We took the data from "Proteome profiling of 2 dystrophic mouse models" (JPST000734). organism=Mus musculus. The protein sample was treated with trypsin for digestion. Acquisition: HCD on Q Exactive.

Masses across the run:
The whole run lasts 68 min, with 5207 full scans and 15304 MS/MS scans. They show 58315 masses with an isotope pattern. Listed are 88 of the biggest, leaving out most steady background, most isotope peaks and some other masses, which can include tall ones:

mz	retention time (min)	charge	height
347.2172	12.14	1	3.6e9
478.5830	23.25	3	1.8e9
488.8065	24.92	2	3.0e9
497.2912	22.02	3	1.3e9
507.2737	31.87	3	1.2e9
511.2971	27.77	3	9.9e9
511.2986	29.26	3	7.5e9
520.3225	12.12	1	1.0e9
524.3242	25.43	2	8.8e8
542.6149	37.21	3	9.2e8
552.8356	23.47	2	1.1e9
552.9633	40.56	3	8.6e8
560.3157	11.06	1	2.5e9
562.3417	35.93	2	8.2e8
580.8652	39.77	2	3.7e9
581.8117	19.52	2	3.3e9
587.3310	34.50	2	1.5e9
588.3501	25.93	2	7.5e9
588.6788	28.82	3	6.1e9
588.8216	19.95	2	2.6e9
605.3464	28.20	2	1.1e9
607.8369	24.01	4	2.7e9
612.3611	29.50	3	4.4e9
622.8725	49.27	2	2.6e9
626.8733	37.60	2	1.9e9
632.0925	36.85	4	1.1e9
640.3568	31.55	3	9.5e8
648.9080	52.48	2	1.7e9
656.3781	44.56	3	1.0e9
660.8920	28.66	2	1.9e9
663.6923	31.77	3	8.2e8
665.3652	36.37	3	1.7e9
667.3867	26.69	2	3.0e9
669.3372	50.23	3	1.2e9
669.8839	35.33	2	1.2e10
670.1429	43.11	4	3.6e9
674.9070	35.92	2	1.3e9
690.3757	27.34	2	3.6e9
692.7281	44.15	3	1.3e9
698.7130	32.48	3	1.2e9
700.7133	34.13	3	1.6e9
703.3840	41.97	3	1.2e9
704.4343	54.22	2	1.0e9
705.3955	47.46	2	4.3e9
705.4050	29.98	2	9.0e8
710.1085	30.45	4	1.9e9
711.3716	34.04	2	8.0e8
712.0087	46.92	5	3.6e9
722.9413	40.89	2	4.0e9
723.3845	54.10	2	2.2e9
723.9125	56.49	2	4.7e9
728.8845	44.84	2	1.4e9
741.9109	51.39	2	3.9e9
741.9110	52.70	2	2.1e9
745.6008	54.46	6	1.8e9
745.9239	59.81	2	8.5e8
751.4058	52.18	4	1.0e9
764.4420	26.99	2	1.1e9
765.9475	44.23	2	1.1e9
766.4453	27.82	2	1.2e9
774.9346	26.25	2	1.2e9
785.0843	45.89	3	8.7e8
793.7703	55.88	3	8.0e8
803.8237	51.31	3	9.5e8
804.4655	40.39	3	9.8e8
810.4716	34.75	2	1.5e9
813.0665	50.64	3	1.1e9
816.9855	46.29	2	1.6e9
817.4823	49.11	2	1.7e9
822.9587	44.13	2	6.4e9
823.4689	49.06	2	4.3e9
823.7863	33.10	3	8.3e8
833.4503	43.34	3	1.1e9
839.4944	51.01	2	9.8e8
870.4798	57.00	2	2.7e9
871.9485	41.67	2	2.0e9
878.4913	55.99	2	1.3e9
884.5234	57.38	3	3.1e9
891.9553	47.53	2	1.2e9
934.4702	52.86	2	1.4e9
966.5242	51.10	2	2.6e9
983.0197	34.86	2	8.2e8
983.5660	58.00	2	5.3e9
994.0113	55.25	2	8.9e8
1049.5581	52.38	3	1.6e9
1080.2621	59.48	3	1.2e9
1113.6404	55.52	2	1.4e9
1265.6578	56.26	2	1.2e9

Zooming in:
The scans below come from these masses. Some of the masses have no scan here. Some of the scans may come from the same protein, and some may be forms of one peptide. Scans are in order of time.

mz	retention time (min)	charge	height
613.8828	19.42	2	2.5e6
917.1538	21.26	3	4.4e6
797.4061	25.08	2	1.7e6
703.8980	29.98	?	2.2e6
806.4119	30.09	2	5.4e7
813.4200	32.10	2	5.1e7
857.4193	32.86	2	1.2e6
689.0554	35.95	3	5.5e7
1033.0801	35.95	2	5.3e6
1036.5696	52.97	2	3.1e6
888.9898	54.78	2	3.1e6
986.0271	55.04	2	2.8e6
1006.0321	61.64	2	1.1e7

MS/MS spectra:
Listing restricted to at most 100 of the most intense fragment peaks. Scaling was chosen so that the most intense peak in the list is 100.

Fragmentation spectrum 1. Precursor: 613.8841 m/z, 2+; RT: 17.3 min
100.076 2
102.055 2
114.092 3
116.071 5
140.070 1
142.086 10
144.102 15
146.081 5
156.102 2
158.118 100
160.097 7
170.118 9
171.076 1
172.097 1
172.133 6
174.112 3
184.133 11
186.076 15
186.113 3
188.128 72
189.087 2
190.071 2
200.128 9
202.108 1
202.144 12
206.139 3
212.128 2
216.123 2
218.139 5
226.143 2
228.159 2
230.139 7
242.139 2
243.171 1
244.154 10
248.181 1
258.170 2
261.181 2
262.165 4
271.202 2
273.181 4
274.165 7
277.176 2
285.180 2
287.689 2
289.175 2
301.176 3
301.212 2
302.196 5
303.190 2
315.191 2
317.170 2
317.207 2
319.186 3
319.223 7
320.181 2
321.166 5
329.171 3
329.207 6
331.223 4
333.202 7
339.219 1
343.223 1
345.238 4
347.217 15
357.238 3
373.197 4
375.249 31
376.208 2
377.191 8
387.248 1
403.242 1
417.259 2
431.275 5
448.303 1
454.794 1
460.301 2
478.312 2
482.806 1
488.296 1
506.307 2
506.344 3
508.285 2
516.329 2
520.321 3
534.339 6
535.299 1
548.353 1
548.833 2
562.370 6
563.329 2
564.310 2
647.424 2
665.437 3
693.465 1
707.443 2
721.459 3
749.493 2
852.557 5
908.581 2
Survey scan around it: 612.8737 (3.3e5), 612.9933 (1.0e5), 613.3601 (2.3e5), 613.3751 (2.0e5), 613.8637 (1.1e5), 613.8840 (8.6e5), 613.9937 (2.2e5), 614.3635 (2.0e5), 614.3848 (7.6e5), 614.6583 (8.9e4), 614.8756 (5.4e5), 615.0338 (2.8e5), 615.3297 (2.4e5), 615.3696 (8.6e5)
Matched peaks: no ion series assigned
Match: none found

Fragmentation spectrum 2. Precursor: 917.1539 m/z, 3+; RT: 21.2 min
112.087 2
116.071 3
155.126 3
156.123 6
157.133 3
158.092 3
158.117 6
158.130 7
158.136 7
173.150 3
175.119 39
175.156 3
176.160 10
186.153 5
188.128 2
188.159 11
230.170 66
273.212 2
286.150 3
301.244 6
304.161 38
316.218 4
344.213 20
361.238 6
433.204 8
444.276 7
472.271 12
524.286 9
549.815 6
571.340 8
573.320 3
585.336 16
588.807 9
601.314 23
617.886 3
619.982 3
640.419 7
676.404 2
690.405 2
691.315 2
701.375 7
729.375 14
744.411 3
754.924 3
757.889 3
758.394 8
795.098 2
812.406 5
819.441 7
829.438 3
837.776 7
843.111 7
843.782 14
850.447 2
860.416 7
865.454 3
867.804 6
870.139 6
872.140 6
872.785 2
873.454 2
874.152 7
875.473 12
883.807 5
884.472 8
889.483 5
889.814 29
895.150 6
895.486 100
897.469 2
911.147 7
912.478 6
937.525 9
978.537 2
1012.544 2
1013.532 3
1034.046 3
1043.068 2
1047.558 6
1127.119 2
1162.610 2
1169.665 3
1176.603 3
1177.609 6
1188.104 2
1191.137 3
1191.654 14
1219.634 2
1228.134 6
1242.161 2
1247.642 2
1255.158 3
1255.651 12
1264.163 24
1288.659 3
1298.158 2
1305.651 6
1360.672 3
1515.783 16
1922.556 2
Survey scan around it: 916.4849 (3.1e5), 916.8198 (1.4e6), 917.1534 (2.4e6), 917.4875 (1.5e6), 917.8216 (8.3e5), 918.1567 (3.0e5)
Matched peaks:
  175.12 y1 +R
  304.16 y2 +E
  433.20 y3 +E
  1047.56 y6 +K[+229.1629]QE
  524.29 y6 2+
  1176.60 y7 +E
  588.81 y7 2+
  1305.65 y8 +E
  1515.78 y10 +PL
  758.39 y10 2+
  344.21 b1 +[+229.1629]-N
  472.27 b2 +Q
  601.31 b3 +E
  729.38 b4 +Q
  158.09 y1-NH3
  286.15 y2-H2O
  812.41 b5-CH4SO
  1169.67 b6-CH4SO
  316.22 a1
  444.28 a2
  573.32 a3
  701.38 a4
  895.49 p-CH4SO 3+
  911.15 p-NH3 3+
  744.41 int. EEK[+229.1629]Q
  112.09 R-NH3 immonium
  230.17 tag ion
  1177.61 y7 13C
Match: [+229.1629]-NQEQM[+15.9949]K[+229.1629]PLEEK[+229.1629]QEEER at M+1, probability 99%

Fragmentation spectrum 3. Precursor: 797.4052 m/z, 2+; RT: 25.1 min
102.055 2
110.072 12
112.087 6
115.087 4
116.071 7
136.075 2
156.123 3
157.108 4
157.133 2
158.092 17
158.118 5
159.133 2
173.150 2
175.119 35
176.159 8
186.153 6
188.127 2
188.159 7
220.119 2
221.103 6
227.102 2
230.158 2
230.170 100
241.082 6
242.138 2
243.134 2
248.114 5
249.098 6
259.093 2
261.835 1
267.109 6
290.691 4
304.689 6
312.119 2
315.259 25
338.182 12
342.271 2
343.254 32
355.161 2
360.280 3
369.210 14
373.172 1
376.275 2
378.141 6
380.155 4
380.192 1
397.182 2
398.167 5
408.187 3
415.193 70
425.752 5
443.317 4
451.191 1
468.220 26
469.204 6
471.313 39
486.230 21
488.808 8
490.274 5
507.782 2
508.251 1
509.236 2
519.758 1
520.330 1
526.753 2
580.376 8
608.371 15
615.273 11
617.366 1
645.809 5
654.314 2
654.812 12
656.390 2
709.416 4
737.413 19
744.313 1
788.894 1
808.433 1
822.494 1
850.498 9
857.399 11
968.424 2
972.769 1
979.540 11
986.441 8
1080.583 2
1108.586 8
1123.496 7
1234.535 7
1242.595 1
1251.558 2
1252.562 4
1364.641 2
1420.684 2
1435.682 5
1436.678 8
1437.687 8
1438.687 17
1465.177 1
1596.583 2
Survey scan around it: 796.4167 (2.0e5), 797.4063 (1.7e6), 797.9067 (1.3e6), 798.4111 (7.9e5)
Matched peaks:
  175.12 y1 +R
  415.19 y3 +E[-18.0106]E
  486.23 y4 +A
  615.27 y5 +E
  744.31 y6 +E
  857.40 y7 +L
  986.44 y8 +E
  1123.50 y9 +H
  1251.56 y10 +Q
  343.25 b1 +[+229.1629]-I
  471.31 b2 +Q
  608.37 b3 +H
  737.41 b4 +E
  850.50 b5 +L
  425.75 b5 2+
  979.54 b6 +E
  490.27 b6 2+
  1108.59 b7 +E
  157.11 y1-H2O
  158.09 y1-NH3
  397.18 y3-H2O
  398.17 y3-NH3
  468.22 y4-H2O
  469.20 y4-NH3
  968.42 y8-H2O
  1234.54 y10-NH3
  315.26 a1
  443.32 a2
  580.38 a3
  709.42 a4
  1080.58 a7
  788.89 p-NH3 2+
  241.08 int. E[-18.0106]E
  243.13 int. EL
  249.10 int. HE-H2O
  259.09 int. EE
  267.11 int. HE
  312.12 int. EAE[-18.0106]
  380.19 int. HEL
  508.25 int. QHEL
  509.24 int. HELE
  102.06 E immonium
  110.07 H immonium
  112.09 R-NH3 immonium
  230.17 tag ion
  1252.56 y10 13C
Match: [+229.1629]-IQHELEEAE[-18.0106]ER, probability 30%; else [+229.1629]-LQHELEEAE[-18.0106]ER, probability 30%; else [+229.1629]-IQHELEEAEE[-18.0106]R, probability 30%

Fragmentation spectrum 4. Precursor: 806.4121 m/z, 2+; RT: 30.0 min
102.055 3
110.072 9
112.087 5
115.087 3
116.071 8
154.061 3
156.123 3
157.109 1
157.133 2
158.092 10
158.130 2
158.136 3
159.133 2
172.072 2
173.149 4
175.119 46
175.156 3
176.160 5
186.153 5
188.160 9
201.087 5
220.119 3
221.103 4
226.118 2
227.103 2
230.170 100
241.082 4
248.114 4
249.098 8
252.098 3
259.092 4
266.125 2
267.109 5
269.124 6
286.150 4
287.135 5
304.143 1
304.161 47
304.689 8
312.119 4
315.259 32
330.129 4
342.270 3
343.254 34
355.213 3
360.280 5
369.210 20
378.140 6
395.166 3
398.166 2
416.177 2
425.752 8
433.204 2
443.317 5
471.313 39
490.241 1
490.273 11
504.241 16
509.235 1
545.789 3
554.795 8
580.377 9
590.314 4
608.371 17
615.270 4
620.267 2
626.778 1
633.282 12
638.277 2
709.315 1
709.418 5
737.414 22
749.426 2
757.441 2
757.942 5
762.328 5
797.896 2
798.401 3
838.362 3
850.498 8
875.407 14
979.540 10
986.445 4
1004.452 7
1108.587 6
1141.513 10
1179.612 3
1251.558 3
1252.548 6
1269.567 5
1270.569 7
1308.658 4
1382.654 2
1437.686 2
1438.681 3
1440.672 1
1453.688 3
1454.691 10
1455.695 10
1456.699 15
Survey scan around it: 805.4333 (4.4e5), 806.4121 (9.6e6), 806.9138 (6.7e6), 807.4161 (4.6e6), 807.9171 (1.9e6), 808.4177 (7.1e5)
Matched peaks:
  175.12 y1 +R
  304.16 y2 +E
  433.20 y3 +E
  504.24 y4 +A
  633.28 y5 +E
  762.33 y6 +E
  875.41 y7 +L
  1004.45 y8 +E
  1141.51 y9 +H
  1269.57 y10 +Q
  343.25 b1 +[+229.1629]-I
  471.31 b2 +Q
  608.37 b3 +H
  737.41 b4 +E
  850.50 b5 +L
  425.75 b5 2+
  979.54 b6 +E
  490.27 b6 2+
  1108.59 b7 +E
  554.80 b7 2+
  1179.61 b8 +A
  590.31 b8 2+
  1308.66 b9 +E
  157.11 y1-H2O
  158.09 y1-NH3
  286.15 y2-H2O
  287.14 y2-NH3
  416.18 y3-NH3
  615.27 y5-H2O
  986.45 y8-H2O
  1251.56 y10-H2O
  1252.55 y10-NH3
  626.78 y10-NH3 2+
  545.79 b7-H2O 2+
  315.26 a1
  443.32 a2
  580.38 a3
  709.42 a4
  797.90 p-NH3 2+
  201.09 int. EA
  241.08 int. EE-H2O
  249.10 int. HE-H2O
  259.09 int. EE
  266.13 int. QH
  267.11 int. HE
  312.12 int. EEA-H2O
  330.13 int. EEA
  395.17 int. QHE
  509.24 int. HELE
  102.06 E immonium
  110.07 H immonium
  112.09 R-NH3 immonium
  230.17 tag ion
  798.40 p-NH3 2+ 13C
  1270.57 y10 13C
Match: [+229.1629]-IQHELEEAEER, probability 50%; else [+229.1629]-LQHELEEAEER, probability 50%

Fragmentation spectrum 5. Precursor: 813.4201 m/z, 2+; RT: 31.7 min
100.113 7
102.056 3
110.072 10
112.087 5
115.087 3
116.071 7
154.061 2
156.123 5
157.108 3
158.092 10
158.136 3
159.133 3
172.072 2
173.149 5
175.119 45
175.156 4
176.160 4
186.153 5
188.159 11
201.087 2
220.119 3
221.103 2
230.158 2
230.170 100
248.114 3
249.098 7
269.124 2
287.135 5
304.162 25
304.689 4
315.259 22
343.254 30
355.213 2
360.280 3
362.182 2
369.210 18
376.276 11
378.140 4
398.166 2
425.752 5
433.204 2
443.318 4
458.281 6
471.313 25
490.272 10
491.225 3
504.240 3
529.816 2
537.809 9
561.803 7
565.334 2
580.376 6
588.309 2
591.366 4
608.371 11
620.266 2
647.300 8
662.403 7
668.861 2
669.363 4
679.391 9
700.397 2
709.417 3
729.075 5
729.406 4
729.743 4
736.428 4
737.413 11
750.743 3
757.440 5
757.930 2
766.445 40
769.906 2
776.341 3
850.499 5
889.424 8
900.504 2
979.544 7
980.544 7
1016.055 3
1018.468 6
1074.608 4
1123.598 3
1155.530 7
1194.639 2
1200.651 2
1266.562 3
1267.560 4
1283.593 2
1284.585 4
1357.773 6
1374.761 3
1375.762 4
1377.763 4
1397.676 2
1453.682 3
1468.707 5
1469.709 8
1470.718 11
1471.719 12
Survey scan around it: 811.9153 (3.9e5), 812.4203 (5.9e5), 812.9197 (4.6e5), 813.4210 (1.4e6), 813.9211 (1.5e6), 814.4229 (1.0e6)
Matched peaks:
  175.12 y1 +R
  304.16 y2 +E
  433.20 y3 +E
  504.24 y4 +A
  647.30 y5 +E[+14.0157]
  776.34 y6 +E
  889.42 y7 +L
  1018.47 y8 +E
  1155.53 y9 +H
  1283.59 y10 +Q
  343.25 b1 +[+229.1629]-I
  471.31 b2 +Q
  608.37 b3 +H
  737.41 b4 +E
  850.50 b5 +L
  425.75 b5 2+
  979.54 b6 +E
  490.27 b6 2+
  561.80 b7 2+ +E[+14.0157]
  157.11 y1-H2O
  158.09 y1-NH3
  287.14 y2-NH3
  1266.56 y10-NH3
  315.26 a1
  443.32 a2
  580.38 a3
  709.42 a4
  102.06 E immonium
  110.07 H immonium
  112.09 R-NH3 immonium
  230.17 tag ion
  980.54 b6 13C
  1267.56 y10-NH3 13C
  1284.59 y10 13C
Match: [+229.1629]-IQHELEE[+14.0157]AEER, probability 45%; else [+229.1629]-LQHELEE[+14.0157]AEER, probability 45%

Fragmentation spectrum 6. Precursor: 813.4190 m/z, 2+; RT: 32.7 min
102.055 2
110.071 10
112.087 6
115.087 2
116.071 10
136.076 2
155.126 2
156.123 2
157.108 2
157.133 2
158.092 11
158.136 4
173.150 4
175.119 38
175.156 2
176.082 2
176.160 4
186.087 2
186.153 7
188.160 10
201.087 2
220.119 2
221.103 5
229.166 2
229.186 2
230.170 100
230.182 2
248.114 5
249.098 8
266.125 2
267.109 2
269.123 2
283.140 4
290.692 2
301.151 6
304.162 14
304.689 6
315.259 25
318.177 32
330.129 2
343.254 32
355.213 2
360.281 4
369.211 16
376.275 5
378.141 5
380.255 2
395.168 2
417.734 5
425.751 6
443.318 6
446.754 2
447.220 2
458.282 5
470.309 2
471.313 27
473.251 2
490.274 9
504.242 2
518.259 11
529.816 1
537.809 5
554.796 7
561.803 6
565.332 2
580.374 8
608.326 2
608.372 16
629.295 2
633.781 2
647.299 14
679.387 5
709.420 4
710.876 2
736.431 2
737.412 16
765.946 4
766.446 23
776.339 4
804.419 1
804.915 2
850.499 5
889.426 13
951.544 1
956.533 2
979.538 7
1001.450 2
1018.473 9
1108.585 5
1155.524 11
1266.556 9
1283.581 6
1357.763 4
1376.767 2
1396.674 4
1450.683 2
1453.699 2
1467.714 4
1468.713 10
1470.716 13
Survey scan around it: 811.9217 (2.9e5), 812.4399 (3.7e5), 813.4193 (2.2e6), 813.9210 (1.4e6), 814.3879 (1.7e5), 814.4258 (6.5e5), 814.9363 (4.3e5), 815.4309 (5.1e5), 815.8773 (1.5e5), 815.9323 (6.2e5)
Matched peaks:
  175.12 y1 +R
  318.18 y2 +E[+14.0157]
  447.22 y3 +E
  518.26 y4 +A
  647.30 y5 +E
  776.34 y6 +E
  889.43 y7 +L
  1018.47 y8 +E
  1155.52 y9 +H
  1283.58 y10 +Q
  343.25 b1 +[+229.1629]-I
  471.31 b2 +Q
  608.37 b3 +H
  737.41 b4 +E
  850.50 b5 +L
  425.75 b5 2+
  979.54 b6 +E
  490.27 b6 2+
  1108.59 b7 +E
  554.80 b7 2+
  157.11 y1-H2O
  158.09 y1-NH3
  301.15 y2-NH3
  629.30 y5-H2O
  1001.45 y8-NH3
  1266.56 y10-NH3
  633.78 y10-NH3 2+
  315.26 a1
  443.32 a2
  580.37 a3
  709.42 a4
  951.54 a6
  804.42 p-H2O 2+
  201.09 int. EA
  249.10 int. HE-H2O
  266.13 int. QH
  267.11 int. HE
  330.13 int. EEA
  395.17 int. QHE
  102.06 E immonium
  110.07 H immonium
  112.09 R-NH3 immonium
  230.17 tag ion
  804.92 p-H2O 2+ 13C
Match: [+229.1629]-IQHELEEAEE[+14.0157]R, probability 45%; else [+229.1629]-LQHELEEAEE[+14.0157]R, probability 45%

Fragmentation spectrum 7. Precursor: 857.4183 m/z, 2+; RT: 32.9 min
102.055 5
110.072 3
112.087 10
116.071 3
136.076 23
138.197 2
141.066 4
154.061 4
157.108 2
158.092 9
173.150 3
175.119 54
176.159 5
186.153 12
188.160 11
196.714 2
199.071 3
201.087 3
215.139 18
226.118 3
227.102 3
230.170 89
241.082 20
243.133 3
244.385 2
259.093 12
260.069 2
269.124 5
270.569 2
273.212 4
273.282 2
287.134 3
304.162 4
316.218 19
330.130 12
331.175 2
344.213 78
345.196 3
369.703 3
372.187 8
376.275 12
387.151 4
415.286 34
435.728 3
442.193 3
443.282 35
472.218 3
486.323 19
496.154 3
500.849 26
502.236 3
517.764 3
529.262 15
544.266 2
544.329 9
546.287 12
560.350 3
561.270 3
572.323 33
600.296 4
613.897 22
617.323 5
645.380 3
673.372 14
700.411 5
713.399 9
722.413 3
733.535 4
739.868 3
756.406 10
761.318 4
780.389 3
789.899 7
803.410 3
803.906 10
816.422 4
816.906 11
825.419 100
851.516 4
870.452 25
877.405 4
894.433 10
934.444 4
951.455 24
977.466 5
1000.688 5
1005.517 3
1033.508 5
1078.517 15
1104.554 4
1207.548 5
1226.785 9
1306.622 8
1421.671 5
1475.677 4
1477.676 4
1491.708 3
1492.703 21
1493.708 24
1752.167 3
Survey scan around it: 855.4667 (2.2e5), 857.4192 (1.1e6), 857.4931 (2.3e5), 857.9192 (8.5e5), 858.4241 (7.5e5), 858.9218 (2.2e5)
Matched peaks: no ion series assigned
Match: unknown

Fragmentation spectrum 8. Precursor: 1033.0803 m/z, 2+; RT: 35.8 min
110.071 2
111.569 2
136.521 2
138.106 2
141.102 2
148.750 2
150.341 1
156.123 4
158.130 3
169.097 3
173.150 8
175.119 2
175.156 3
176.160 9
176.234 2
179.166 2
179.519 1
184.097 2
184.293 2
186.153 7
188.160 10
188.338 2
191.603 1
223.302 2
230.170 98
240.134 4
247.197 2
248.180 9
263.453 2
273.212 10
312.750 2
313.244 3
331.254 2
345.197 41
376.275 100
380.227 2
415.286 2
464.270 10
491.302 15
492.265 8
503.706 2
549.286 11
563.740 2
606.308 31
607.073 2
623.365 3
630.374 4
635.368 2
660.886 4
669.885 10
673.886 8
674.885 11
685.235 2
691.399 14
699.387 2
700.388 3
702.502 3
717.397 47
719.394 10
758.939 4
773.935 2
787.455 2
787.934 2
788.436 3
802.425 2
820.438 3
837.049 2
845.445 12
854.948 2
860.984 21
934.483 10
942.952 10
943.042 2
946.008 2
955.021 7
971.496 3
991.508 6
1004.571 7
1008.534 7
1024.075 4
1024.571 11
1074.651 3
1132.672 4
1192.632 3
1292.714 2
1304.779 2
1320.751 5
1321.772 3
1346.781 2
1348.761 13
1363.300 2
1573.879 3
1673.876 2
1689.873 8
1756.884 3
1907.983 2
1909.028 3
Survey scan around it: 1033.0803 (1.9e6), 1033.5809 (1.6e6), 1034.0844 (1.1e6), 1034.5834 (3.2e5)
Matched peaks:
  376.28 y1 +K[+229.1629]
  491.30 y2 +D
  717.40 y4 +PE
  1074.65 y5 +K[+229.1629]
  623.37 y7 2+ +NG
  673.89 y8 2+ +T
  758.94 y10 2+ +GI
  1573.88 y11 +G
  787.46 y11 2+
  860.98 y12 2+ +F
  345.20 b1 +[+229.1629]-D
  492.27 b2 +F
  549.29 b3 +G
  606.31 b4 +G
  719.39 b5 +I
  820.44 b6 +T
  934.48 b7 +N
  991.51 b8 +G
  1348.76 b9 +K[+229.1629]
  674.89 b9 2+
  787.93 b11 2+ +PE
  1689.87 b12 +D
  845.45 b12 2+
  699.39 y4-H2O
  802.43 b6-H2O
  464.27 a2
  691.40 a5
  1024.08 p-H2O 2+
  1024.57 p-NH3 2+
  415.29 int. GK[+229.1629]
  630.37 int. TNGK[+229.1629]
  230.17 tag ion
  788.44 b11 2+ 13C
Match: [+229.1629]-DFGGITNGK[+229.1629]PEDK[+229.1629], probability 99%

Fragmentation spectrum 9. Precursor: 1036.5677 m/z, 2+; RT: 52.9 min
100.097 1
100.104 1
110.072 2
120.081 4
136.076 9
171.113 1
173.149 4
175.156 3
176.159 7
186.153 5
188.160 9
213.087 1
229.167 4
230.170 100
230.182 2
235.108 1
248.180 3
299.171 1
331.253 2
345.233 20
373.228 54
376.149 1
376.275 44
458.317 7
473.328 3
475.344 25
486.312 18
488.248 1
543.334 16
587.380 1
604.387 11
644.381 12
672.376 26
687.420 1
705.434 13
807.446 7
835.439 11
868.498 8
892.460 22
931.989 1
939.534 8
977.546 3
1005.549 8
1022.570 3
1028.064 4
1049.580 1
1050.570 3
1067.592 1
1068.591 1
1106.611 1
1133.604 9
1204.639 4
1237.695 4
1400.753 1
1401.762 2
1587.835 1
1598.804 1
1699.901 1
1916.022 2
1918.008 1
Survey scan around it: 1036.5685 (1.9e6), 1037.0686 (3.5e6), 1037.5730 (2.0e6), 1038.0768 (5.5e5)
Matched peaks:
  376.28 y1 +K[+229.1629]
  475.34 y2 +V
  604.39 y3 +E
  705.43 y4 +T
  868.50 y5 +Y
  939.53 y6 +A
  1067.59 y7 +Q
  1237.70 y9 +GL
  1400.75 y10 +Y
  1699.90 y13 +LGE
  373.23 b1 +[+229.1629]-E[+14.0157]
  486.31 b2 +L
  543.33 b3 +G
  672.38 b4 +E
  835.44 b5 +Y
  892.46 b6 +G
  1005.55 b7 +L
  1133.60 b8 +Q
  1204.64 b9 +A
  687.42 y4-H2O
  1049.58 y7-H2O
  1050.57 y7-NH3
  345.23 a1
  458.32 a2
  644.38 a4
  807.45 a5
  977.55 a7
  1028.06 p-NH3 2+
  171.11 int. LG
  235.11 int. AY
  299.17 int. GLQ
  136.08 Y immonium
  230.17 tag ion
  1068.59 y7 13C
  1401.76 y10 13C
Match: [+229.1629]-E[+14.0157]LGEYGLQAYTEVK[+229.1629], probability 90%

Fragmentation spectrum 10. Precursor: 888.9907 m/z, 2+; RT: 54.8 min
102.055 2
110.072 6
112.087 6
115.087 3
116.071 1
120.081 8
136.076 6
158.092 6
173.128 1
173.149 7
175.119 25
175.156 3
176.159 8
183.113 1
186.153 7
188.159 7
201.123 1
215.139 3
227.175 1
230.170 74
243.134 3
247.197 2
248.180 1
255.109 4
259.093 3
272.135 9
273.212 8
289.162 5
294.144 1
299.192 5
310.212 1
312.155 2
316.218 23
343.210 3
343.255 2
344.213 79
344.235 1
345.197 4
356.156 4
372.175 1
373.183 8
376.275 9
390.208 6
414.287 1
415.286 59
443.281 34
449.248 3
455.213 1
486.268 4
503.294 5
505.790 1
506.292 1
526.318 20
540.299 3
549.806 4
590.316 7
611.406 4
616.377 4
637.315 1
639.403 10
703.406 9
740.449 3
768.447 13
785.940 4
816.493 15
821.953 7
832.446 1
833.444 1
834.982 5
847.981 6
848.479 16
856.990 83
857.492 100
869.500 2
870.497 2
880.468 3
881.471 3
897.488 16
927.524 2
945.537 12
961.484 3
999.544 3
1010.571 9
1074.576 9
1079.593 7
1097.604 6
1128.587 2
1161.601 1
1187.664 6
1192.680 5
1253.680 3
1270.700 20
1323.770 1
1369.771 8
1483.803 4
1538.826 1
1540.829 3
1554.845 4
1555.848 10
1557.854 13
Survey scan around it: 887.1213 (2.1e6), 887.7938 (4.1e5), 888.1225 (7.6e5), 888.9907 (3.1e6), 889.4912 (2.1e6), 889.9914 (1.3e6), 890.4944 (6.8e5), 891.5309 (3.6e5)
Matched peaks:
  116.07 y1 +P
  1161.60 y8
  616.38 b3 +[+229.1629]-WLS
  703.41 b4 +S
  832.45 b5 +E
  945.54 b6 +I
  1074.58 b7 +E
  927.52 b6-H2O
  880.47 p-NH3 2+
  102.06 E immonium
  230.17 tag ion
  833.44 b5 13C
Match: [+229.1629]-WLSSEIEETK[+229.1629]P, probability 25%

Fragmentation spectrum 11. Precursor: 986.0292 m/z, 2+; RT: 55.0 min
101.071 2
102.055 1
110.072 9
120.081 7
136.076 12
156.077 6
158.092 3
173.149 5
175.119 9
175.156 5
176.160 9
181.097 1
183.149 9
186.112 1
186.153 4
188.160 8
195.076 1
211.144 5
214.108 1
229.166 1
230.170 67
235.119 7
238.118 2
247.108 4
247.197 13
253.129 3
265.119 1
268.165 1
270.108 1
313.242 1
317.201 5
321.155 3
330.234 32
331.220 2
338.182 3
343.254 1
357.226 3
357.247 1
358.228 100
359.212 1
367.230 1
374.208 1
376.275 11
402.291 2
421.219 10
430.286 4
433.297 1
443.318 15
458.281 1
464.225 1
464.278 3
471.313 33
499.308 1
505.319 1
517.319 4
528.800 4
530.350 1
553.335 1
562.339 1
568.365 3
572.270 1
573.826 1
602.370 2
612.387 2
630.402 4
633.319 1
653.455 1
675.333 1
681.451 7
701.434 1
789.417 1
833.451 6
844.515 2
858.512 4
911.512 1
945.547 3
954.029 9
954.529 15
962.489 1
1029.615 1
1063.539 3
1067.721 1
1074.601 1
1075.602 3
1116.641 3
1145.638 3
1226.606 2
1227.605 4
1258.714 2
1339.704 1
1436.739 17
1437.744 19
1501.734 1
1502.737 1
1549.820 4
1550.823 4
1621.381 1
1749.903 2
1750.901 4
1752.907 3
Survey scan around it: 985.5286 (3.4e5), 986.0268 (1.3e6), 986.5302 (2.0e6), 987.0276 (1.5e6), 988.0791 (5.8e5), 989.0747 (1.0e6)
Matched peaks:
  175.12 y1 +R
  338.18 y2 +Y
  358.23 b1 +[+229.1629]-Q
  471.31 b2 +L
  568.37 b3 +P
  681.45 b4 +I
  844.52 b5 +Y
  1074.60 b7 +TE
  1145.64 b8 +A
  1258.71 b9 +I
  158.09 y1-NH3
  321.16 y2-NH3
  421.22 y3-CH4SO
  833.45 y7-CH4SO
  962.49 y8-CH4SO
  1063.54 y9-CH4SO
  1226.61 y10-CH4SO
  1436.74 y12-CH4SO
  1549.82 y13-CH4SO
  330.23 a1
  443.32 a2
  653.46 a4
  954.03 p-CH4SO 2+
  374.21 int. PIY
  675.33 int. PIYTEA
  101.07 Q immonium
  102.06 E immonium
  136.08 Y immonium
  230.17 tag ion
  954.53 p-CH4SO 2+ 13C
  1437.74 y12-CH4SO 13C
  1550.82 y13-CH4SO 13C
Match: [+229.1629]-QLPIYTEAIVEM[+15.9949]YR, probability 99%

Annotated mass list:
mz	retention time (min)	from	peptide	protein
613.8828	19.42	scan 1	not assigned	-
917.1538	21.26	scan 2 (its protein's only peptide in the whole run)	[+229.1629]-NQEQM[+15.9949]K[+229.1629]PLEEK[+229.1629]QEEER at M+1	Psmc1 (rests on one peptide)
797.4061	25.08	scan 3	[+229.1629]-IQHELEEAE[-18.0106]ER (site uncertain)	Myh4 (or a close relative)
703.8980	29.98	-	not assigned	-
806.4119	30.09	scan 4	[+229.1629]-IQHELEEAEER (I or L uncertain)	Myh4 (or a close relative)
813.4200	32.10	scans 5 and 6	[+229.1629]-IQHELEE[+14.0157]AEER (I or L uncertain)	Myh4 (or a close relative)
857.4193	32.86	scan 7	not assigned	-
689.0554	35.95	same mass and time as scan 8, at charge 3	[+229.1629]-DFGGITNGK[+229.1629]PEDK[+229.1629]	Acad9
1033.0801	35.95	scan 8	[+229.1629]-DFGGITNGK[+229.1629]PEDK[+229.1629]	Acad9
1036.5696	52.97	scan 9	[+229.1629]-E[+14.0157]LGEYGLQAYTEVK[+229.1629]	Aldh2
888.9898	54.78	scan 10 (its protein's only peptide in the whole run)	[+229.1629]-WLSSEIEETK[+229.1629]P (only a guess)	Ndufa9, if the peptide is right (rests on one peptide)
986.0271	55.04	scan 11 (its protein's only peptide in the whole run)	[+229.1629]-QLPIYTEAIVEM[+15.9949]YR	Myh14 (rests on one peptide)
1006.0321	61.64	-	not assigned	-